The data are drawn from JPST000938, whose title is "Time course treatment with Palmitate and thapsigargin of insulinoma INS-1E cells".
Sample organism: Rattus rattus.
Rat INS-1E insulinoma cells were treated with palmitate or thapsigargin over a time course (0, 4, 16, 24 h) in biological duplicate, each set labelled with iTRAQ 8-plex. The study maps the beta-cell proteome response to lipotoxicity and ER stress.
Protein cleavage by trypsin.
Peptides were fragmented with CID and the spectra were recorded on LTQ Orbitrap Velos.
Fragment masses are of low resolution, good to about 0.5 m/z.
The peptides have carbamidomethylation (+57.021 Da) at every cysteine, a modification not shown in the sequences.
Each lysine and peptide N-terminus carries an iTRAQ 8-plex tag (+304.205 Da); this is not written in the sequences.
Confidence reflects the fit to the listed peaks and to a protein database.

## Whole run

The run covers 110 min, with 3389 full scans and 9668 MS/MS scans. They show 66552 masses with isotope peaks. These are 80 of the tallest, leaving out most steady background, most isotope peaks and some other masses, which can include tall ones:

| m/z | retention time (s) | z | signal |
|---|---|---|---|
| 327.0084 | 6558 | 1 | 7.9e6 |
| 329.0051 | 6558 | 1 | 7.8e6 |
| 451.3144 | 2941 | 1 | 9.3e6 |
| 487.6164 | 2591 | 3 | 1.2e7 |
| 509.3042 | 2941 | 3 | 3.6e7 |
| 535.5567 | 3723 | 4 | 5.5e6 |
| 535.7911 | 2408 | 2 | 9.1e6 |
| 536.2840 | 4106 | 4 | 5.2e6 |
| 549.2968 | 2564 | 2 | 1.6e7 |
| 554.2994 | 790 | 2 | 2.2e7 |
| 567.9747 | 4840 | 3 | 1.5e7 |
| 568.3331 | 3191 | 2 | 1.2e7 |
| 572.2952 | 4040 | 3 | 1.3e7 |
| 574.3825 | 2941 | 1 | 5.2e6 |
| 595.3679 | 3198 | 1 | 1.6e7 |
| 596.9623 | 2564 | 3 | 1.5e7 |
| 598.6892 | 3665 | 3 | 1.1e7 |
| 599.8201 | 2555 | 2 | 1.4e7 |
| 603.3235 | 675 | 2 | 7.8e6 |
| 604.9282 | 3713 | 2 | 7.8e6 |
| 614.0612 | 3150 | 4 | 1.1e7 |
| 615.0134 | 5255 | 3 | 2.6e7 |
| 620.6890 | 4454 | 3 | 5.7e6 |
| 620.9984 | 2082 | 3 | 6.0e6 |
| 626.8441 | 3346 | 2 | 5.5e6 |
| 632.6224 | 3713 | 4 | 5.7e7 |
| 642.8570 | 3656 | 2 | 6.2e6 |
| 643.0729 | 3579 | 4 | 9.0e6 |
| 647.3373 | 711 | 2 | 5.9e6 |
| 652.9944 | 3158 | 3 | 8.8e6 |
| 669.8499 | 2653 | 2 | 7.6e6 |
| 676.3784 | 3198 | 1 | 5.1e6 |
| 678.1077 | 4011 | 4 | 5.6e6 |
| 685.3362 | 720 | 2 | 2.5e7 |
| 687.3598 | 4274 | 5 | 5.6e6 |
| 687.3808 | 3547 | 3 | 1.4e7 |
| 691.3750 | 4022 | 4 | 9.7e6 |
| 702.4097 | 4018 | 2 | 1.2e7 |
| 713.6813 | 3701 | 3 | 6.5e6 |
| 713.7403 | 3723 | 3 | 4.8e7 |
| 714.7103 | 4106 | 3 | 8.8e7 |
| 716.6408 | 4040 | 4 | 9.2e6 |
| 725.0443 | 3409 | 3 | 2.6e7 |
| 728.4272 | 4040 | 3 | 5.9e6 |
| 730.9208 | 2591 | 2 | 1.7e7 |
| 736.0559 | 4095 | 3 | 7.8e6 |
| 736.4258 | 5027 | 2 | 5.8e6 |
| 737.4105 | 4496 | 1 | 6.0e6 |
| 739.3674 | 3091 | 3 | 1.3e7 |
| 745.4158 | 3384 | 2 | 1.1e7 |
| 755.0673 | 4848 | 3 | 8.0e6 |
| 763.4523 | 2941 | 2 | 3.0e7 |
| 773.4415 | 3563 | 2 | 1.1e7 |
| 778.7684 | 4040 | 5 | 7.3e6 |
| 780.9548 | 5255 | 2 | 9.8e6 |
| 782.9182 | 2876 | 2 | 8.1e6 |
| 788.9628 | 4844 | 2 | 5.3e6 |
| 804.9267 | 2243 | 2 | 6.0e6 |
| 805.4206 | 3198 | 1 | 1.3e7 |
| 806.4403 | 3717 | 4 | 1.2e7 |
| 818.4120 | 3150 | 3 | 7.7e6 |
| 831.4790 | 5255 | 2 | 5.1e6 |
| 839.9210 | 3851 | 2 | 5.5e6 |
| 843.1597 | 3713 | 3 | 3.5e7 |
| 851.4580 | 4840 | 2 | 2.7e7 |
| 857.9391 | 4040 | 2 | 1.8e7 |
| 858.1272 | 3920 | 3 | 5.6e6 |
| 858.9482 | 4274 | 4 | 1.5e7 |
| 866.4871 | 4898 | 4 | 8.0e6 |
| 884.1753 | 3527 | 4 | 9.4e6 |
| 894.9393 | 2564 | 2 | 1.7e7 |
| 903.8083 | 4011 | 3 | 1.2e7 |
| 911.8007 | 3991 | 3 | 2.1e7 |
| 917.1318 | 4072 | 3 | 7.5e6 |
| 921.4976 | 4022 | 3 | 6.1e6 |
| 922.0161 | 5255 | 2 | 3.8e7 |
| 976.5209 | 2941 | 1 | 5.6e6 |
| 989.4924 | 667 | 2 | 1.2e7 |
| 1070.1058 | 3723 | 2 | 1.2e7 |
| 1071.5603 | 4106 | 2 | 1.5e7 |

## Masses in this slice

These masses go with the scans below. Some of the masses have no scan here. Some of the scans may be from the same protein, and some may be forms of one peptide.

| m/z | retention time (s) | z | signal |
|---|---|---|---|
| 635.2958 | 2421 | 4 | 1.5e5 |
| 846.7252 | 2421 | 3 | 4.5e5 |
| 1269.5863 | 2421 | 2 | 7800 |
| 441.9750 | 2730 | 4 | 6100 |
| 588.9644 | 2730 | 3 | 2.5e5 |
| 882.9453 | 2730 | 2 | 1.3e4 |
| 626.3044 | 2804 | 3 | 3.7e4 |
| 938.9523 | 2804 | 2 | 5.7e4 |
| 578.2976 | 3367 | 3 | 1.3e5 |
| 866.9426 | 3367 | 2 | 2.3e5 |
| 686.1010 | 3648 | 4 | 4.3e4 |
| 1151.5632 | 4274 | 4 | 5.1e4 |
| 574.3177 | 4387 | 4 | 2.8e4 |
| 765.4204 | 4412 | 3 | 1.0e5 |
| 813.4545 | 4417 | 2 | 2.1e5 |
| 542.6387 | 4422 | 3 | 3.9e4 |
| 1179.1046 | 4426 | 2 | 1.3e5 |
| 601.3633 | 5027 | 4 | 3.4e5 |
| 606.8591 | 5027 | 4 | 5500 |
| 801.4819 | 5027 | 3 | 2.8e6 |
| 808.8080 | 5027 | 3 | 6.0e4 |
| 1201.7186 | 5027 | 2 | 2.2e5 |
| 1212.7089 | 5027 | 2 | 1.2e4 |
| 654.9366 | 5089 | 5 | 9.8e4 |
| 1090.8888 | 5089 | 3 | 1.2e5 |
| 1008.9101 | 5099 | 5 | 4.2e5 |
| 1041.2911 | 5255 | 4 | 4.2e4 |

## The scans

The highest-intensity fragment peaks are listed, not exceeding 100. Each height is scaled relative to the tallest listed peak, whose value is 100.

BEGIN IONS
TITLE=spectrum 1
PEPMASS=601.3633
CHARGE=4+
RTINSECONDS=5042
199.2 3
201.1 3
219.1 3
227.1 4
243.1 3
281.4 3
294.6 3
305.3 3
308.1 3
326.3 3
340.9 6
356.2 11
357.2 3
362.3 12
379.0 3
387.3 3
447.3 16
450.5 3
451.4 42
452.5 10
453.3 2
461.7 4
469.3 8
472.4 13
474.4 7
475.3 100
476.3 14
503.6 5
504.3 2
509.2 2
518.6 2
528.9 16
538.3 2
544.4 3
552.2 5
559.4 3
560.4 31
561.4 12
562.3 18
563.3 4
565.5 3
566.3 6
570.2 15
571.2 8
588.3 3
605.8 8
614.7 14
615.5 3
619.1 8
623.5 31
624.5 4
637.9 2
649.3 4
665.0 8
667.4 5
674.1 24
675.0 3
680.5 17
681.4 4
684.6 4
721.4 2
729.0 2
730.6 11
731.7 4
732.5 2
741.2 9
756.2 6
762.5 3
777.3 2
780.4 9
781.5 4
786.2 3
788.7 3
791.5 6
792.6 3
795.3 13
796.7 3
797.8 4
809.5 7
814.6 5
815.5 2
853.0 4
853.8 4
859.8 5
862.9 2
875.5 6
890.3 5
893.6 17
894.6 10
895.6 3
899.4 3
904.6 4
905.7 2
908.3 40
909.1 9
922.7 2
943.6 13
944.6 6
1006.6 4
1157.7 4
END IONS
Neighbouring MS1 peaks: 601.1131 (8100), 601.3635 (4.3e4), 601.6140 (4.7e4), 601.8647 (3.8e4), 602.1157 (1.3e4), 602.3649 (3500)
Rank 1: GLLPEELTPLILETQK
Assignment confidence: 99%
From: Electron transfer flavoprotein subunit alpha, mitochondrial (Etfa, P13803, Rattus norvegicus)
Marked peaks:
- y1, 451.4
- y3, 680.5
- y4, 809.5
- y8^2, 623.5
- y9^2, 674.1
- y10^2, 730.6
- y11^2, 795.3
- y13^2, 908.3
- b1, 362.3
- b2, 475.3
- b5, 814.6
- b6, 943.6
- b6^2, 472.4
- b7^2, 528.9
- b8, 1157.7
- b11^2, 741.2
- y2-17, 562.3
- y4-18, 791.5
- y5-18, 904.6
- y8-18^2, 614.7
- y9-18^2, 665.0
- b4-18, 667.4
- a2, 447.3
- a3, 560.4
- y1 13C, 452.5
- b2 13C, 476.3
- y2-17 13C, 563.3
- y3 13C, 681.4
- y4-18 13C, 792.6
- b5 13C, 815.5
- y5-18 13C, 905.7
- b6 13C, 944.6

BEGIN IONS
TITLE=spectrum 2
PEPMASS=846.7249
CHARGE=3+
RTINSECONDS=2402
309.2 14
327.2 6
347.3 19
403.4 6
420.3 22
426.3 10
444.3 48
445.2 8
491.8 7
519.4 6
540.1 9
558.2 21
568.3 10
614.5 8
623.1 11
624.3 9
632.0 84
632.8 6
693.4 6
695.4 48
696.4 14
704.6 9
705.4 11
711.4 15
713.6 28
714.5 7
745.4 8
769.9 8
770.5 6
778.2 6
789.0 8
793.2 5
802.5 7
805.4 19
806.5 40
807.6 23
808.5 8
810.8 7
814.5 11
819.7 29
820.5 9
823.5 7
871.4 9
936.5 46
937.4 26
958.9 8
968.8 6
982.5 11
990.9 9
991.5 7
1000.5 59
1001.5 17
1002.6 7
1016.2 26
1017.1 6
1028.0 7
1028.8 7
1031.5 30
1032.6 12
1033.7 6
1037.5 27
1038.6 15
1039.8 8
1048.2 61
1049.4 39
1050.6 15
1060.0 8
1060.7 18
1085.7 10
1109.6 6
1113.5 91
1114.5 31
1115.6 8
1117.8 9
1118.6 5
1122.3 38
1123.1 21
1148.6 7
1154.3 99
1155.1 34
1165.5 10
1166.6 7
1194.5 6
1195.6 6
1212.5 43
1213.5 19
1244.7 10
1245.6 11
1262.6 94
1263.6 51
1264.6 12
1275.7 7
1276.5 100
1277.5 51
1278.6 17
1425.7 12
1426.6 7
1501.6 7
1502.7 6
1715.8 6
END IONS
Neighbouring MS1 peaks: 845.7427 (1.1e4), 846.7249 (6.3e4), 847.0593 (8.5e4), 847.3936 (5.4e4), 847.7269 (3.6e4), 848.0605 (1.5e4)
Rank 1: DM[+15.9949]GSCEIYPQTIQHNPN[+0.9840]GR
Assignment confidence: 95%
From: Coatomer subunit beta' (Copb2, O35142, Rattus norvegicus)
Marked peaks:
- y3, 347.3
- y4, 444.3
- y5, 558.2
- y6, 695.4
- y7, 823.5
- y8, 936.5
- y9, 1037.5
- y9^2, 519.4
- y10, 1165.5
- y11, 1262.6
- y11^2, 632.0
- y12, 1425.7
- y12^2, 713.6
- y13^2, 769.9
- y18^2, 1060.0
- b1, 420.3
- b3, 624.3
- b4, 711.4
- b5, 871.4
- b6, 1000.5
- b7, 1113.5
- b8, 1276.5
- b10, 1501.6
- b12, 1715.8
- b14^2, 990.9
- b15^2, 1048.2
- b17^2, 1154.3
- y4-18, 426.3
- y7-18, 805.4
- y10-17, 1148.6
- y11-18, 1244.7
- y11-17, 1245.6
- y11-18^2, 623.1
- b4-18, 693.4
- y4 13C, 445.2
- y6 13C, 696.4
- y8 13C, 937.4
- b6 13C, 1001.5
- y9 13C, 1038.6
- b7 13C, 1114.5
- y10 13C, 1166.6
- y11 13C, 1263.6
- b8 13C, 1277.5
- y12 13C, 1426.6
- b10 13C, 1502.7

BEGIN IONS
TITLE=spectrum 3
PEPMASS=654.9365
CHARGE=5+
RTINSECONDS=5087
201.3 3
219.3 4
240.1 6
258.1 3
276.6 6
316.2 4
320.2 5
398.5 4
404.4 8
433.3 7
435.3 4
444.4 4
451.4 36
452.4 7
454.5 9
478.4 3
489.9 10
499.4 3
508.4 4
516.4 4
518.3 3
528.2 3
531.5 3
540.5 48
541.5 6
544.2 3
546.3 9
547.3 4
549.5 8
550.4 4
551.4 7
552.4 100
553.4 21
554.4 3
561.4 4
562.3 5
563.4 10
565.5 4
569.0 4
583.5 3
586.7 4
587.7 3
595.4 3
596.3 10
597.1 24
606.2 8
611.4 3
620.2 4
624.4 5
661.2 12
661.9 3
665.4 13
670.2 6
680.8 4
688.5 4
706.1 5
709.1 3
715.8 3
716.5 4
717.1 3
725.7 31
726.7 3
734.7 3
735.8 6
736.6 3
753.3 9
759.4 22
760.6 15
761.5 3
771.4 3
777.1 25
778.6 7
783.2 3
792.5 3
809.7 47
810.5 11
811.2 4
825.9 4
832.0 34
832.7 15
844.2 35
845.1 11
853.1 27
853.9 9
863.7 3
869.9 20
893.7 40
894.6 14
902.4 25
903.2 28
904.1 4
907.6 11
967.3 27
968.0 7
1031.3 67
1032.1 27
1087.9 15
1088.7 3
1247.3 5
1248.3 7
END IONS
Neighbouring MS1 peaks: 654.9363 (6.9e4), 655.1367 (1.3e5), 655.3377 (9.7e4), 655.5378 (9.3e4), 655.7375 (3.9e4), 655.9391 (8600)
Rank 1: VMYM[+31.9898]DEDHLFSVEQITAM[+15.9949]LLTK
Assignment confidence: 50%
Other candidates: VM[+31.9898]YMDEDHLFSVEQITAM[+15.9949]LLTK (prob. 40%)
The fragments leave the site open.
From: Heat shock protein 105 kDa (Hsph1, Q66HA8, Rattus norvegicus)
Marked peaks (best match):
- y1, 451.4
- y2, 552.4
- y3, 665.4
- y4, 778.6
- y8^2, 606.2
- b1, 404.4
- b10^2, 809.7
- b11^2, 853.1
- b12^2, 902.4
- b13^2, 967.3
- b14^2, 1031.3
- b15^2, 1087.9
- y5-18, 907.6
- b11-18^2, 844.2
- b12-18^2, 893.7
- y1 13C, 452.4
- y2 13C, 553.4

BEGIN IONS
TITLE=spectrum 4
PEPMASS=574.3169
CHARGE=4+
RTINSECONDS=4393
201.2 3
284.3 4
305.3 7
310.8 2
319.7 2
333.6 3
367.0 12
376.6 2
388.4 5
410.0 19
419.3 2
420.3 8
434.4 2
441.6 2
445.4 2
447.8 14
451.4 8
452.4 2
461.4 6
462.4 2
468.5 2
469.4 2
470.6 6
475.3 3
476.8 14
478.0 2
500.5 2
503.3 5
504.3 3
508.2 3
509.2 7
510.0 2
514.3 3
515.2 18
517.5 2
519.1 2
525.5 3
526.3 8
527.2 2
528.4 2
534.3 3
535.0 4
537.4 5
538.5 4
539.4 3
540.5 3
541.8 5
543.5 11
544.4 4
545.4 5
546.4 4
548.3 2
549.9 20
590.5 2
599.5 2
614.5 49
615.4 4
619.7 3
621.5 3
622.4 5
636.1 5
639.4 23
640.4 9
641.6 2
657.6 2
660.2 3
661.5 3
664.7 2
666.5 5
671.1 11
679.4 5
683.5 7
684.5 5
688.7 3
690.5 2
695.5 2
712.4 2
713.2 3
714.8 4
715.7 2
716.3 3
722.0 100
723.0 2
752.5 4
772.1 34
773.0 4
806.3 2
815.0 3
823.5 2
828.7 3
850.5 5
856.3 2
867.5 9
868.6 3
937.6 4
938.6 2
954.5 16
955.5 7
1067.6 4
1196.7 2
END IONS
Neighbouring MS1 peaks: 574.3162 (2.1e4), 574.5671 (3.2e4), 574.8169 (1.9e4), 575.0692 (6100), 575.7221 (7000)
Rank 1: DM[+15.9949]VKELSDIIHEQI
Assignment confidence: 65%
Other candidates: DM[+15.9949]VKELSDIIHEQL (prob. 35%)
Leucine and isoleucine cannot be told apart here.
From: Dedicator of cytokinesis 11 (Dock11, A0A0G2JV16, Rattus norvegicus)
Marked peaks (best match):
- y4, 526.3
- y5, 639.4
- y6, 752.5
- y7, 867.5
- y8, 954.5
- y9, 1067.6
- y10, 1196.7
- y11^2, 815.0
- b1, 420.3
- b3, 666.5
- b4^2, 549.9
- b5^2, 614.5
- b6^2, 671.1
- b8^2, 772.1
- b13^3, 722.0
- y5-17, 622.4
- y4 13C, 527.2
- y5 13C, 640.4
- y7 13C, 868.6
- y8 13C, 955.5

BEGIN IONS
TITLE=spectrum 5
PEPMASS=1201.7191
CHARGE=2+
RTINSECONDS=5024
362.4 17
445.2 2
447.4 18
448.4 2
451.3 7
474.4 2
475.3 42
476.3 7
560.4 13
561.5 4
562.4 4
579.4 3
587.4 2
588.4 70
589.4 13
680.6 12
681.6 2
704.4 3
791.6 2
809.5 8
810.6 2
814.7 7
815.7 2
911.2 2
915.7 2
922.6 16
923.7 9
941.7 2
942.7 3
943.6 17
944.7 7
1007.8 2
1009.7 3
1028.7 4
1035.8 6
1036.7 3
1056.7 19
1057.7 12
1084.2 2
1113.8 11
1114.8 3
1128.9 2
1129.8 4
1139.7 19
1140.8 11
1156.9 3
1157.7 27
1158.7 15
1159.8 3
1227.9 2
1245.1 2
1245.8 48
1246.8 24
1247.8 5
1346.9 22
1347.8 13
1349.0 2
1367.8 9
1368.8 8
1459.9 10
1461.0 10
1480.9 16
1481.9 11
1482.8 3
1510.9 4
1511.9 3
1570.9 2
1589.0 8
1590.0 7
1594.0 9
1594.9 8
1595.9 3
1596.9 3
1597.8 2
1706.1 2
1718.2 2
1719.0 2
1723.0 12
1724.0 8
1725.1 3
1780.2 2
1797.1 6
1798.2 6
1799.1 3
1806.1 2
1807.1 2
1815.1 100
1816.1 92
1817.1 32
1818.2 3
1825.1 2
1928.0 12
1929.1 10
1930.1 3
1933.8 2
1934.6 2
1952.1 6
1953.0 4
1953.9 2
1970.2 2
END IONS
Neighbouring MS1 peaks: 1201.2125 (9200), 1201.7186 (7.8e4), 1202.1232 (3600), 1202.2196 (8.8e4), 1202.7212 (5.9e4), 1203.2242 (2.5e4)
Same neutral mass as scan 1, in a different charge state and at about the same time. Shared peaks include scan 1's b1, b2, b5, b6, b8, y1, y3 and y4.
Rank 1: GLLPEELTPLILETQK
Assignment confidence: 99%
From: Electron transfer flavoprotein subunit alpha, mitochondrial (Etfa, P13803, Rattus norvegicus)
Marked peaks:
- y1, 451.3
- y2, 579.4
- y3, 680.6
- y4, 809.5
- y5, 922.6
- y6, 1035.8
- y8, 1245.8
- y9, 1346.9
- y10, 1459.9
- y11, 1589.0
- y13, 1815.1
- y14, 1928.0
- b1, 362.4
- b2, 475.3
- b3, 588.4
- b5, 814.7
- b6, 943.6
- b7, 1056.7
- b8, 1157.7
- b10, 1367.8
- b11, 1480.9
- b12, 1594.0
- b13, 1723.0
- b15, 1952.1
- y2-17, 562.4
- y8-18, 1227.9
- y13-18, 1797.1
- b8-18, 1139.7
- b14-18, 1806.1
- a2, 447.4
- a3, 560.4
- a6, 915.7
- a7, 1028.7
- b2 13C, 476.3
- b3 13C, 589.4
- y3 13C, 681.6
- y4 13C, 810.6
- b5 13C, 815.7
- y5 13C, 923.7
- b6 13C, 944.7
- y6 13C, 1036.7
- b7 13C, 1057.7
- b8-18 13C, 1140.8
- b8 13C, 1158.7
- y8 13C, 1246.8
- y9 13C, 1347.8
- b10 13C, 1368.8
- y10 13C, 1461.0
- b11 13C, 1481.9
- y11 13C, 1590.0
- b12 13C, 1594.9
- b13 13C, 1724.0
- y13 13C, 1816.1
- y14 13C, 1929.1
- b15 13C, 1953.0

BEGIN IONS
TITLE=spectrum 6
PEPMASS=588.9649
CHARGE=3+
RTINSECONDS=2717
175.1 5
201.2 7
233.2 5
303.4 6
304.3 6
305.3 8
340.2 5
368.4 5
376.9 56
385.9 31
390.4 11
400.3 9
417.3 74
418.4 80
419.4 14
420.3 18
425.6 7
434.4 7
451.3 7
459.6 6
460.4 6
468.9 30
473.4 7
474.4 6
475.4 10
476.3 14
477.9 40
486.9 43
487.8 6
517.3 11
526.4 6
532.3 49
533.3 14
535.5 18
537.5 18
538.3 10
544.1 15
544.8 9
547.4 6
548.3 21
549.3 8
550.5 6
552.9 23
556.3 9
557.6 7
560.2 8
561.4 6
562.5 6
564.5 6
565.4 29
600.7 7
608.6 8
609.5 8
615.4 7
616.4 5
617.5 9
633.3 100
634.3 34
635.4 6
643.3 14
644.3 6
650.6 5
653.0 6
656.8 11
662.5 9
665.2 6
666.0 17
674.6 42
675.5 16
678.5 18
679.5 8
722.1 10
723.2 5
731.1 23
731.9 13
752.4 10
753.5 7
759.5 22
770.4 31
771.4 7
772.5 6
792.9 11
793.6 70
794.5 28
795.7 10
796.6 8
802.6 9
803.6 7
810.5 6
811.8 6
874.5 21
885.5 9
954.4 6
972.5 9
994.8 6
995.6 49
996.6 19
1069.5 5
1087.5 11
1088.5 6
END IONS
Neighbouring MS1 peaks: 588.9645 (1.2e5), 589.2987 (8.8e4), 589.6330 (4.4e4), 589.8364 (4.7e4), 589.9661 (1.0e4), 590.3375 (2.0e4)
Rank 1: IFIDSDHTDNQR
Assignment confidence: 99%
From: Protein disulfide-isomerase (P4hb, P04785, Rattus norvegicus)
Marked peaks:
- y1, 175.1
- y2, 303.4
- y3, 417.3
- y4, 532.3
- y5, 633.3
- y6, 770.4
- y6^2, 385.9
- y7, 885.5
- y8, 972.5
- y8^2, 486.9
- y9, 1087.5
- y9^2, 544.1
- b1, 418.4
- b2, 565.4
- b3, 678.5
- b4, 793.6
- b6, 995.6
- b8^2, 617.5
- y5-18, 615.4
- y6-18^2, 376.9
- y8-18, 954.4
- y8-18^2, 477.9
- y9-18, 1069.5
- y9-18^2, 535.5
- b2-18, 547.4
- a1, 390.4
- a2, 537.5
- a3, 650.6
- b9-18^2 or y11-17^2, 666.0
- y11^2 or b9^2, 674.6
- b1 13C, 419.4
- y4 13C, 533.3
- y5 13C, 634.3
- b3 13C, 679.5
- y6 13C, 771.4
- b4 13C, 794.5
- b6 13C, 996.6
- y9 13C, 1088.5

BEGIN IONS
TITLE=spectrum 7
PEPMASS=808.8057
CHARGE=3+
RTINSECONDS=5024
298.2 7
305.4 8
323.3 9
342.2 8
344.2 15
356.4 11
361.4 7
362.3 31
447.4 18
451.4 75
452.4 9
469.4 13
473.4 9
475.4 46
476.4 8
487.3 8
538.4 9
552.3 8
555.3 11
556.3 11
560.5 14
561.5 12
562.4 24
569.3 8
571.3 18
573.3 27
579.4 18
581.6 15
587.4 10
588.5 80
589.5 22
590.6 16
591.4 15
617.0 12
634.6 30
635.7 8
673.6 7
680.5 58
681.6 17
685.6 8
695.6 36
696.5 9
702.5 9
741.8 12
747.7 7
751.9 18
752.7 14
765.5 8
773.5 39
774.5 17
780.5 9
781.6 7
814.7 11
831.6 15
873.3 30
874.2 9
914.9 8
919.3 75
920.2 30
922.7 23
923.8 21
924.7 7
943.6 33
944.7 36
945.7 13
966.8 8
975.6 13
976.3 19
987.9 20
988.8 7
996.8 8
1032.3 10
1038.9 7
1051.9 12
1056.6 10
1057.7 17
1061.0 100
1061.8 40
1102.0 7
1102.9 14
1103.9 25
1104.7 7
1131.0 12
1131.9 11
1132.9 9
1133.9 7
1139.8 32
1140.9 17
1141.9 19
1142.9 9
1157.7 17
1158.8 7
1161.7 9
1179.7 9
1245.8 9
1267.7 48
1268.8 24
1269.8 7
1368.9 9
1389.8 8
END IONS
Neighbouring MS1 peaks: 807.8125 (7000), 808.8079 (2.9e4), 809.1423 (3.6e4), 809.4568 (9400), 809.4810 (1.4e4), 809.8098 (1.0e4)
Relative to scan 1, the neutral mass is about 21.97 Da heavier. The peaks in common include scan 1's b1, b2, b5, b6, b8, y1 and y3. Moved by the same mass, divided by the ion's charge: scan 1's y4 to 831.6, y8^2 to 634.6, y10^2 to 741.8, y13^2 to 919.3.
Rank 1: GLLPEELTPLILETQK with a sodium ion in place of a proton (+21.982 Da) (unlocalised)
Assignment confidence: 90%
From: Electron transfer flavoprotein subunit alpha, mitochondrial (Etfa, P13803, Rattus norvegicus)
Marked peaks:
- y1, 451.4
- y2, 579.4
- y3, 680.5
- y4, 831.6
- y5, 944.7
- y6, 1057.7
- y8, 1267.7
- y8^2, 634.6
- y9, 1368.9
- y10^2, 741.8
- y13^2, 919.3
- y14^2, 975.6
- y15^2, 1032.3
- b1, 362.3
- b2, 475.4
- b3, 588.5
- b4, 685.6
- b5, 814.7
- b6, 943.6
- b7, 1056.6
- b8, 1157.7
- b13^2, 873.3
- b15^2, 987.9
- y2-17, 562.4
- y14-18^2, 966.8
- a2, 447.4
- a3, 560.5
- y1 13C, 452.4
- b2 13C, 476.4
- b3 13C, 589.5
- y3 13C, 681.6
- y5 13C, 945.7
- b8 13C, 1158.8
- y8 13C, 1268.8

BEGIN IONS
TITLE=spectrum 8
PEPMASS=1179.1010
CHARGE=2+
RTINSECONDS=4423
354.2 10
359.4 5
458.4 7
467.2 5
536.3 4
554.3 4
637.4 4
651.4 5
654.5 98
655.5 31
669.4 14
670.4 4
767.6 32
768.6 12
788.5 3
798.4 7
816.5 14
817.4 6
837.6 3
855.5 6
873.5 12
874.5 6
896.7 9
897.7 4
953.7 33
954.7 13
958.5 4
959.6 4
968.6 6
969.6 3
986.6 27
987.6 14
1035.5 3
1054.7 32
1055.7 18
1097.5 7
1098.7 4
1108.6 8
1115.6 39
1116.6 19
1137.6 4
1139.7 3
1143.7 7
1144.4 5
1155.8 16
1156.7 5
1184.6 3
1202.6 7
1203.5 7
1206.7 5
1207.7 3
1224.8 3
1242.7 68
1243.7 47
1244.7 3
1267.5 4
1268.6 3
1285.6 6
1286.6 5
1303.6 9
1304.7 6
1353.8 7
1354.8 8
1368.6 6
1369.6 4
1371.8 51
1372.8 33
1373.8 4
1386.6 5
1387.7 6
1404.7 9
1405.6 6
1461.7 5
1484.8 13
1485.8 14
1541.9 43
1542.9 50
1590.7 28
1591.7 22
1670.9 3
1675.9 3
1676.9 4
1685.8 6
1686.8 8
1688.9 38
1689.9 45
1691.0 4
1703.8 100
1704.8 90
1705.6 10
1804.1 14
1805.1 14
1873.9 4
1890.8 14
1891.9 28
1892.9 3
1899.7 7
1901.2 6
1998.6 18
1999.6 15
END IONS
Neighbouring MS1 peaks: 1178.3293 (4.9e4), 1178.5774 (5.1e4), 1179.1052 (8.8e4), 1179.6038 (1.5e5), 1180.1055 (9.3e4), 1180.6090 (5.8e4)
Rank 1: no confident match

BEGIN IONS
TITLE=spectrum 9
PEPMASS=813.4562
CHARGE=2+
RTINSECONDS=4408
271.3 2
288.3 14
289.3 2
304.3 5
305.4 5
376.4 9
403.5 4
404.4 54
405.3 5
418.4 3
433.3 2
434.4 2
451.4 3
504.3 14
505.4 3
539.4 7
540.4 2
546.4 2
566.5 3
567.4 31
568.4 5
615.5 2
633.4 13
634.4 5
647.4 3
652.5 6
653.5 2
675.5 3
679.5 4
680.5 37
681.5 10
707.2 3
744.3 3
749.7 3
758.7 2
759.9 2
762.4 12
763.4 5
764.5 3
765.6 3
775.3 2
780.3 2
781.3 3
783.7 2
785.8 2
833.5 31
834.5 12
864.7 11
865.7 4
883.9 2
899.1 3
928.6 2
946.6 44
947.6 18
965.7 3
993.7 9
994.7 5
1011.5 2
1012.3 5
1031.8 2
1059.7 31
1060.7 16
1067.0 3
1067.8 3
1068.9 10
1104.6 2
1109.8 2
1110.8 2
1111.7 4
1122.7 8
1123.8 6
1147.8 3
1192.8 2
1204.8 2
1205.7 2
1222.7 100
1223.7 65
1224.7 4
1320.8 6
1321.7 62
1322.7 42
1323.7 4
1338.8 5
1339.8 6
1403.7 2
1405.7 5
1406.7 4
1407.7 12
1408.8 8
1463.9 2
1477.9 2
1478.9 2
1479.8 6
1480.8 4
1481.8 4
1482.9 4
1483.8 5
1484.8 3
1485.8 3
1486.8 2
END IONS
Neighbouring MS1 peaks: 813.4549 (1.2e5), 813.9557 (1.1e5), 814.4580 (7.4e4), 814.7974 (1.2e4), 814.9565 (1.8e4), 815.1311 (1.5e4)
Rank 1: VYIIAEESELR
Assignment confidence: 99%
From: DNA helicase B (Helb, D4AAN8, Rattus norvegicus)
Marked peaks:
- y2, 288.3
- y4, 504.3
- y5, 633.4
- y6, 762.4
- y7, 833.5
- y8, 946.6
- y9, 1059.7
- y10, 1222.7
- b1, 404.4
- b2, 567.4
- b3, 680.5
- b5, 864.7
- b6, 993.7
- b7, 1122.7
- b9, 1338.8
- y5-18, 615.5
- y8-18, 928.6
- b9-18, 1320.8
- a1, 376.4
- a2, 539.4
- a3, 652.5
- a4, 765.6
- a6, 965.7
- b1 13C, 405.3
- y4 13C, 505.4
- b2 13C, 568.4
- y5 13C, 634.4
- b3 13C, 681.5
- y6 13C, 763.4
- y7 13C, 834.5
- b5 13C, 865.7
- y8 13C, 947.6
- b6 13C, 994.7
- y9 13C, 1060.7
- b7 13C, 1123.8
- y10 13C, 1223.7
- b9 13C, 1339.8

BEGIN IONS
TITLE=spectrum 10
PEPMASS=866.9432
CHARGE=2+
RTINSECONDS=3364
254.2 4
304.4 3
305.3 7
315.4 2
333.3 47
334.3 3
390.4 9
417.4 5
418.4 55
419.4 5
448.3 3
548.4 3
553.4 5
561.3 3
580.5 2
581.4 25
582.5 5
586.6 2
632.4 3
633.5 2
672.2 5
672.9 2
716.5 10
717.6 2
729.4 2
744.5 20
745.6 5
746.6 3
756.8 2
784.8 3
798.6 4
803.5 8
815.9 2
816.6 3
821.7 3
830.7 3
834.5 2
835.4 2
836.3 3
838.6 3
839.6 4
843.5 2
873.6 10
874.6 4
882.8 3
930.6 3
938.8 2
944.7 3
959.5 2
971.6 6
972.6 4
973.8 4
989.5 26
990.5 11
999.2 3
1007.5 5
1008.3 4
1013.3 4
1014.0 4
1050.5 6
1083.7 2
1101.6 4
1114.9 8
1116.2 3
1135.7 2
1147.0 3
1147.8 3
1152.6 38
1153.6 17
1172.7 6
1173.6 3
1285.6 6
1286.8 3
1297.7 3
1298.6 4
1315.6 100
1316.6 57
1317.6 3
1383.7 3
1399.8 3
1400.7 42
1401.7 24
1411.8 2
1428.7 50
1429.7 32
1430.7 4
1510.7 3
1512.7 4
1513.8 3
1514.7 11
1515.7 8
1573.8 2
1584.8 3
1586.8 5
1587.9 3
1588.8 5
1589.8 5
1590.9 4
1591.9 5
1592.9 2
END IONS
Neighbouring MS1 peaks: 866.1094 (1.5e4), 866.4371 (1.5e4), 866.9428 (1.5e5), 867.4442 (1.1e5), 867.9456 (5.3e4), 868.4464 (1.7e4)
Rank 1: IYYEGGNALDGTR
Assignment confidence: 99%
From: Zinc finger protein 62 (Zfp62, A0A8I6GD67, Rattus norvegicus)
Marked peaks:
- y3, 333.3
- y4, 448.3
- y5, 561.3
- y6, 632.4
- y8, 803.5
- y10, 989.5
- y11, 1152.6
- y12, 1315.6
- b1, 418.4
- b2, 581.4
- b3, 744.5
- b4, 873.6
- b5, 930.6
- b7, 1101.6
- b8, 1172.7
- b10, 1400.7
- y7-17, 729.4
- y9-17, 843.5
- y10-18, 971.6
- y12-18, 1297.7
- y12-17, 1298.6
- b7-18, 1083.7
- b10-17, 1383.7
- a1, 390.4
- a2, 553.4
- a3, 716.5
- a6, 959.5
- b1 13C, 419.4
- b2 13C, 582.5
- b3 13C, 745.6
- b4 13C, 874.6
- y10-18 13C, 972.6
- y10 13C, 990.5
- y11 13C, 1153.6
- b8 13C, 1173.6
- y12 13C, 1316.6
- b10 13C, 1401.7

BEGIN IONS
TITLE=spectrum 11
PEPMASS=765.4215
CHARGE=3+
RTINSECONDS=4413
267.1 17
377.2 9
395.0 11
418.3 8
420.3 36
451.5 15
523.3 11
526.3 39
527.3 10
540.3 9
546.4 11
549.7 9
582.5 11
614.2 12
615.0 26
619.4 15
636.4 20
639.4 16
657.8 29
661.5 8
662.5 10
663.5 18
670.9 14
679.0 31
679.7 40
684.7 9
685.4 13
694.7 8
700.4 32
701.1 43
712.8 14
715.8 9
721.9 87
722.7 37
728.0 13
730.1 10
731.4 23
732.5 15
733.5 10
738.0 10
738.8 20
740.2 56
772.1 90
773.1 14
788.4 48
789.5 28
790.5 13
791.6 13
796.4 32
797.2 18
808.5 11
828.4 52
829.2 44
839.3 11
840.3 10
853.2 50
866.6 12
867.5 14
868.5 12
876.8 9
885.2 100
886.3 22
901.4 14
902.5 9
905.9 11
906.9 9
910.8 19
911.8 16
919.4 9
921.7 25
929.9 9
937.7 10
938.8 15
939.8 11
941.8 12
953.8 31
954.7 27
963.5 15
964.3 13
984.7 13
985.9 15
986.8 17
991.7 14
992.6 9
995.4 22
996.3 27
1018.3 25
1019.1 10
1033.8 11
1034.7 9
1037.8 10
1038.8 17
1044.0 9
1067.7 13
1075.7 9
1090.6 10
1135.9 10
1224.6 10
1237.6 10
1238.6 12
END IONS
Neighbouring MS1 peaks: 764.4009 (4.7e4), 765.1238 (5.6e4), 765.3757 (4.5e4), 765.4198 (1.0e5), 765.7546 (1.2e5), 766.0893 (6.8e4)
Rank 1: DM[+15.9949]VKELSDIIHEQI
Assignment confidence: 65%
Other candidates: DM[+15.9949]VKELSDIIHEQL (prob. 35%)
Leucine and isoleucine cannot be told apart here.
From: Dedicator of cytokinesis 11 (Dock11, A0A0G2JV16, Rattus norvegicus)
Marked peaks (best match):
- y4, 526.3
- y5, 639.4
- y7, 867.5
- y9, 1067.7
- b1, 420.3
- b8^2, 772.1
- b9^2, 828.4
- b10^2, 885.2
- b11^2, 953.8
- b12^2, 1018.3
- b13^3, 721.9
- y4 13C, 527.3

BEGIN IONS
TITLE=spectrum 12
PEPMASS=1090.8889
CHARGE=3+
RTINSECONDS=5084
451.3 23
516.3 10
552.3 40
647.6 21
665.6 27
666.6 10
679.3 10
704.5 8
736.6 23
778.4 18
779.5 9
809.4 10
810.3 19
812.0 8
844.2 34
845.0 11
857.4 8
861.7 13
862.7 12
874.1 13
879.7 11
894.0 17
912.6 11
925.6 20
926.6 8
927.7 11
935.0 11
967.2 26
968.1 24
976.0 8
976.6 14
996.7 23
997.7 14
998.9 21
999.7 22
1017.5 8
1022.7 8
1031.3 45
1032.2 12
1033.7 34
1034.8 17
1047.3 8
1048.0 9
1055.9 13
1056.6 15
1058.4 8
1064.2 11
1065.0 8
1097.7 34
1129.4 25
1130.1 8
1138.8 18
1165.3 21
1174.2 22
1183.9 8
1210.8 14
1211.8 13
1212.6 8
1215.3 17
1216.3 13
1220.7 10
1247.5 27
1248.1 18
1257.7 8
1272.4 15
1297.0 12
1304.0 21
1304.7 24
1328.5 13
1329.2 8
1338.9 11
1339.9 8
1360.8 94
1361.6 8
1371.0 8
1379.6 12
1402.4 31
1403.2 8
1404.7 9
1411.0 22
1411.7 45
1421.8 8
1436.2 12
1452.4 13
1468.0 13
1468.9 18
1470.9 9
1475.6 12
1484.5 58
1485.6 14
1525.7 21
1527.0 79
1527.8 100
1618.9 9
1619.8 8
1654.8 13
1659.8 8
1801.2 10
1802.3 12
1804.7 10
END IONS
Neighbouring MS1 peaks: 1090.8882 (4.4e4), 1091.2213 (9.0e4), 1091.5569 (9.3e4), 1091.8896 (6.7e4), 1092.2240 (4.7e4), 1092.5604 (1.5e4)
Rank 1: VM[+31.9898]YMDEDHLFSVEQITAM[+15.9949]LLTK
Assignment confidence: 55%
Other candidates: VMYM[+31.9898]DEDHLFSVEQITAM[+15.9949]LLTK (prob. 30%)
The fragments leave the site open.
From: Heat shock protein 105 kDa (Hsph1, Q66HA8, Rattus norvegicus)
Marked peaks (best match):
- y1, 451.3
- y2, 552.3
- y3, 665.6
- y5, 925.6
- y6, 996.7
- y7, 1097.7
- y8, 1210.8
- y9, 1338.9
- y13, 1801.2
- b5, 976.6
- b8^2, 679.3
- b10^2, 809.4
- b13^2, 967.2
- b14^2, 1031.3
- b21^2, 1411.0
- y3 13C, 666.6
- y5 13C, 926.6
- y6 13C, 997.7
- y8 13C, 1211.8
- y9 13C, 1339.9
- y13 13C, 1802.3

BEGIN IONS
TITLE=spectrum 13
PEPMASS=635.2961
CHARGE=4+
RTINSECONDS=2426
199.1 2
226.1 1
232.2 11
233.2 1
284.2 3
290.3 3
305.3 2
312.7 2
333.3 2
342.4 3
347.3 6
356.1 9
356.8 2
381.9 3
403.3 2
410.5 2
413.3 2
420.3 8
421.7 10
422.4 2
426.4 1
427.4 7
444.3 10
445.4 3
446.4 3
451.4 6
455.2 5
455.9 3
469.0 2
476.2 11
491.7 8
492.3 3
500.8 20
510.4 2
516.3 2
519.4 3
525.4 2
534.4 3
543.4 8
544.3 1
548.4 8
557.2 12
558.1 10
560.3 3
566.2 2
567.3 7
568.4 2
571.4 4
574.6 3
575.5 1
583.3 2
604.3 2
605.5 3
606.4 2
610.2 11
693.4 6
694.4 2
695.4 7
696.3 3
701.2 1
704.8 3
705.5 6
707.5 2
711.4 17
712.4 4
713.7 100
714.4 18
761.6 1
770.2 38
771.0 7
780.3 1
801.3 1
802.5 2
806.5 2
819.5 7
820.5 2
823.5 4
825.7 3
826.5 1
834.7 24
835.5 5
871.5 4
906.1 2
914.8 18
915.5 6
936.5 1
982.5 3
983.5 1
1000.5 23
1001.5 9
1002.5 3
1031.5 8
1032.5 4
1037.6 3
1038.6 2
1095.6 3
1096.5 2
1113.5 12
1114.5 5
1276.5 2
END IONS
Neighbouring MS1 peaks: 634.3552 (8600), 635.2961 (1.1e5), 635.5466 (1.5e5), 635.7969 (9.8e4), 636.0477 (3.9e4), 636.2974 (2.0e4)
Same neutral mass as scan 2, at another charge and at about the same time. Recurring here: that scan's y3, y4, y6, y7, y9, y9^2, y12^2 and y13^2.
Rank 1: DM[+15.9949]GSCEIYPQTIQHNPN[+0.9840]GR
Assignment confidence: 95%
From: Coatomer subunit beta' (Copb2, O35142, Rattus norvegicus)
Marked peaks:
- y2, 232.2
- y3, 347.3
- y4, 444.3
- y6, 695.4
- y7, 823.5
- y9, 1037.6
- y9^2, 519.4
- y11^3, 421.7
- y12^2, 713.7
- y12^3, 476.2
- y13^2, 770.2
- y14^2, 834.7
- y15^2, 914.8
- y15^3, 610.2
- b1, 420.3
- b2, 567.3
- b4, 711.4
- b5, 871.5
- b6, 1000.5
- b6^2, 500.8
- b7, 1113.5
- b4-18, 693.4
- b7-18, 1095.6
- y4 13C, 445.4
- b2 13C, 568.4
- b4-18 13C, 694.4
- y6 13C, 696.3
- b4 13C, 712.4
- b6 13C, 1001.5
- y9 13C, 1038.6
- b7-18 13C, 1096.5
- b7 13C, 1114.5

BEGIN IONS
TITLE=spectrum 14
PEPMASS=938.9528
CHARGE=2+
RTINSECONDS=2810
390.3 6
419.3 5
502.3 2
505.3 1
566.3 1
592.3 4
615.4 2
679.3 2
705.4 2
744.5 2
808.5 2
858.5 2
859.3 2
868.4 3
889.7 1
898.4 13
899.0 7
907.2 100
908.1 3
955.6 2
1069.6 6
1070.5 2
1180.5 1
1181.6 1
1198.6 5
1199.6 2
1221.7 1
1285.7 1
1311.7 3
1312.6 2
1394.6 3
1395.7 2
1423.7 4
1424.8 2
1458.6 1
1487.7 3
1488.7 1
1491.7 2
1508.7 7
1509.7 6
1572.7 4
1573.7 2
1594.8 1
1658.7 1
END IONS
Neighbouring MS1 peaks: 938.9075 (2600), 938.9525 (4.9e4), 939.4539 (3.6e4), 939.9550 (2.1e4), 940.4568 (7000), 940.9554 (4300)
Rank 1: NM[+15.9949]IENSYLSDNTR
Assignment confidence: 99%
From: Rho GTPase-activating protein 5 (Arhgap5, A6HBI5, Rattus norvegicus)
Marked peaks:
- y3, 390.3
- y4, 505.3
- y5, 592.3
- y6, 705.4
- y7, 868.4
- y8, 955.6
- y9, 1069.6
- y10, 1198.6
- y11, 1311.7
- b1, 419.3
- b2, 566.3
- b3, 679.3
- b8, 1285.7
- b10, 1487.7
- y10-18, 1180.5
- y9 13C, 1070.5
- y10 13C, 1199.6
- y11 13C, 1312.6
- b10 13C, 1488.7

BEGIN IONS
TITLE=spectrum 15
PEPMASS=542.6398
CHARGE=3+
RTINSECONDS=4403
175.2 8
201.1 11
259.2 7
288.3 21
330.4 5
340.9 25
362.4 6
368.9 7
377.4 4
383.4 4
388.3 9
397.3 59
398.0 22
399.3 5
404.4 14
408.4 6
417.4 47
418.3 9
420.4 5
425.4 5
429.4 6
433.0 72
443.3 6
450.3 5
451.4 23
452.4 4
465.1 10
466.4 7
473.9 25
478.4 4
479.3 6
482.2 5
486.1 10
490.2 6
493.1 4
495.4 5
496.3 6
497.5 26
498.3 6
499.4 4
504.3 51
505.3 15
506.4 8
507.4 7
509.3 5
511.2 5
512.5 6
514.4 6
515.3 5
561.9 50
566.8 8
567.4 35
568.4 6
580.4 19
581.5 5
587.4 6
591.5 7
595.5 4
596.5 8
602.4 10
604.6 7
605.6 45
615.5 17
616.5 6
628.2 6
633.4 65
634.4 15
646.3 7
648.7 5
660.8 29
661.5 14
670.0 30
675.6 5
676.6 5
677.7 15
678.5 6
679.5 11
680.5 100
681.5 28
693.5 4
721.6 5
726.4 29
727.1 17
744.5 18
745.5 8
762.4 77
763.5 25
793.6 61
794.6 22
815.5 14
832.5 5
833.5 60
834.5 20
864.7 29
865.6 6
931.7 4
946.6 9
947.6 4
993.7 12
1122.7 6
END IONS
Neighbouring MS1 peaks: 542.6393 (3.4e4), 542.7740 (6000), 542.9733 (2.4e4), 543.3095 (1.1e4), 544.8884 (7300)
The same neutral mass as scan 9, at another charge and at about the same time. The peaks in common include scan 9's b6, b7, y2, y4, y5, y6, y7 and y8.
Rank 1: VYIIAEESELR
Assignment confidence: 99%
From: DNA helicase B (Helb, D4AAN8, Rattus norvegicus)
Marked peaks:
- y1, 175.2
- y2, 288.3
- y4, 504.3
- y5, 633.4
- y6, 762.4
- y7, 833.5
- y8, 946.6
- y8^2, 473.9
- b1, 404.4
- b2, 567.4
- b3, 680.5
- b3^2, 340.9
- b4, 793.6
- b5, 864.7
- b5^2, 433.0
- b6, 993.7
- b6^2, 497.5
- b7, 1122.7
- b7^2, 561.9
- b8^2, 605.6
- b9^2, 670.0
- b10^2, 726.4
- y3-18, 399.3
- y6-18, 744.5
- y7-18, 815.5
- y3 or y7^2, 417.4
- y4 13C, 505.3
- b2 13C, 568.4
- y5 13C, 634.4
- b3 13C, 681.5
- y6-18 13C, 745.5
- y6 13C, 763.5
- b4 13C, 794.6
- y7 13C, 834.5
- b5 13C, 865.6
- y8 13C, 947.6

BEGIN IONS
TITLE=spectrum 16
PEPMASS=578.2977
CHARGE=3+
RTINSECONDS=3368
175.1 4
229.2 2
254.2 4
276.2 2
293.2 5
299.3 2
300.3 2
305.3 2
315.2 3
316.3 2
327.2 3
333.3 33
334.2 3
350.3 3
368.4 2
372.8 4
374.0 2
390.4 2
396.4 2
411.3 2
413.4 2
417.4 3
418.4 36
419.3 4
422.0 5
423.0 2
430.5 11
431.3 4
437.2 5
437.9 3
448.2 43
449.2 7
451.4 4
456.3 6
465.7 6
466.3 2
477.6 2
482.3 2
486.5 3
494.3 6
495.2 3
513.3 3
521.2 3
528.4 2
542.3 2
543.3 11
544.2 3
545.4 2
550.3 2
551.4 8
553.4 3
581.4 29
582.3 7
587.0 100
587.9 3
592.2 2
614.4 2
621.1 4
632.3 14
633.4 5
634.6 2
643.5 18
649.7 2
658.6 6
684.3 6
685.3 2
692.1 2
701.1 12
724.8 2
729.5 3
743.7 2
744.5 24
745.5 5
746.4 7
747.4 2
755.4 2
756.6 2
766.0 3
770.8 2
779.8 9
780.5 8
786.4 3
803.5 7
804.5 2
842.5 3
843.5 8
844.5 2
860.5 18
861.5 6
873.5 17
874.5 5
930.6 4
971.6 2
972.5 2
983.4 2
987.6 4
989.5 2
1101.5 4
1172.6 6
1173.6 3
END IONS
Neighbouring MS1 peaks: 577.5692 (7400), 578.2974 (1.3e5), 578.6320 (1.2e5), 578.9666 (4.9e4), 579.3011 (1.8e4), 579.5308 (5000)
The same neutral mass as scan 10, at another charge and at about the same time. The peaks in common include scan 10's b4, b5, b8, y3, y4, y6, y8 and y10.
Rank 1: IYYEGGNALDGTR
Assignment confidence: 99%
From: Zinc finger protein 62 (Zfp62, A0A8I6GD67, Rattus norvegicus)
Marked peaks:
- y1, 175.1
- y3, 333.3
- y4, 448.2
- y6, 632.3
- y7, 746.4
- y8, 803.5
- y9, 860.5
- y10, 989.5
- y12^2, 658.6
- b1, 418.4
- b2, 581.4
- b3, 744.5
- b4, 873.5
- b5, 930.6
- b6, 987.6
- b6^2, 494.3
- b7^2, 551.4
- b8, 1172.6
- b8^2, 587.0
- b9^2, 643.5
- b10^2, 701.1
- b12^2, 779.8
- y3-18, 315.2
- y5-18, 543.3
- b1 13C, 419.3
- y4 13C, 449.2
- y5-18 13C, 544.2
- b2 13C, 582.3
- y6 13C, 633.4
- b3 13C, 745.5
- y7 13C, 747.4
- y8 13C, 804.5
- y9 13C, 861.5
- b4 13C, 874.5
- b8 13C, 1173.6

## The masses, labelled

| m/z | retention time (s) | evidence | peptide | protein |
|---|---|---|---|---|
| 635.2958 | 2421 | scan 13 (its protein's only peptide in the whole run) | DM[+15.9949]GSCEIYPQTIQHNPN[+0.9840]GR | Copb2 (rests on one peptide) |
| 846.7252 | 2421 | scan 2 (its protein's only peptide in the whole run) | DM[+15.9949]GSCEIYPQTIQHNPN[+0.9840]GR | Copb2 (rests on one peptide) |
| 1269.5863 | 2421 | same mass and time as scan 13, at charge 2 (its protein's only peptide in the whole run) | DM[+15.9949]GSCEIYPQTIQHNPN[+0.9840]GR | Copb2 (rests on one peptide) |
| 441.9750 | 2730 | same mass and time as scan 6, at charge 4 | IFIDSDHTDNQR | P4hb |
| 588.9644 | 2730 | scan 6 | IFIDSDHTDNQR | P4hb |
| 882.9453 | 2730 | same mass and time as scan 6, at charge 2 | IFIDSDHTDNQR | P4hb |
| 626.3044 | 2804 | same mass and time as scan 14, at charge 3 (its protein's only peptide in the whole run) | NM[+15.9949]IENSYLSDNTR | Arhgap5 (rests on one peptide) |
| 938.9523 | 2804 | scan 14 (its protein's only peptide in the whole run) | NM[+15.9949]IENSYLSDNTR | Arhgap5 (rests on one peptide) |
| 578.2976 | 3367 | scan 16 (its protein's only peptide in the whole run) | IYYEGGNALDGTR | Zfp62 (rests on one peptide) |
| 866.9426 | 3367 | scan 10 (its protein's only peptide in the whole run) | IYYEGGNALDGTR | Zfp62 (rests on one peptide) |
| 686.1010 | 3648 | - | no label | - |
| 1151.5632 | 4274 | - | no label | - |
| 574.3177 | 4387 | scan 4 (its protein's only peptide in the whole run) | DM[+15.9949]VKELSDIIHEQI (I or L uncertain) | Dock11 (rests on one peptide) |
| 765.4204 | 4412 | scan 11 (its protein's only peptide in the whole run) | DM[+15.9949]VKELSDIIHEQI (I or L uncertain) | Dock11 (rests on one peptide) |
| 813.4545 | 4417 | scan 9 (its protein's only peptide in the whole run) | VYIIAEESELR | Helb (rests on one peptide) |
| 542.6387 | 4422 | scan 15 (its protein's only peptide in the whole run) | VYIIAEESELR | Helb (rests on one peptide) |
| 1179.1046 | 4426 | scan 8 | no label | - |
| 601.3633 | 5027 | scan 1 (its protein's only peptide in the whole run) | GLLPEELTPLILETQK | Etfa (rests on one peptide) |
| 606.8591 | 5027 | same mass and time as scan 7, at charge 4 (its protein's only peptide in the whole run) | GLLPEELTPLILETQK with a sodium ion in place of a proton (+21.982 Da); the site is not settled | Etfa (rests on one peptide) |
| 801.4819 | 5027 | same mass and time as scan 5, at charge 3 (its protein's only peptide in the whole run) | GLLPEELTPLILETQK | Etfa (rests on one peptide) |
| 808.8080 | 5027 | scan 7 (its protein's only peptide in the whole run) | GLLPEELTPLILETQK plus a sodium ion in place of a proton (+21.982 Da), site not determined | Etfa (rests on one peptide) |
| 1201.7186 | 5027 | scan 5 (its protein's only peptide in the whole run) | GLLPEELTPLILETQK | Etfa (rests on one peptide) |
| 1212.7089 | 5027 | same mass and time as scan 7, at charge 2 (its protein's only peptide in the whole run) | GLLPEELTPLILETQK + a sodium ion in place of a proton (+21.982 Da) (site open) | Etfa (rests on one peptide) |
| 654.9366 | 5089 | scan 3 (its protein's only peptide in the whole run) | VMYM[+31.9898]DEDHLFSVEQITAM[+15.9949]LLTK (site uncertain) | Hsph1 (rests on one peptide) |
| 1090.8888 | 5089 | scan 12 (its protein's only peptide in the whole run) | VM[+31.9898]YMDEDHLFSVEQITAM[+15.9949]LLTK (site uncertain) | Hsph1 (rests on one peptide) |
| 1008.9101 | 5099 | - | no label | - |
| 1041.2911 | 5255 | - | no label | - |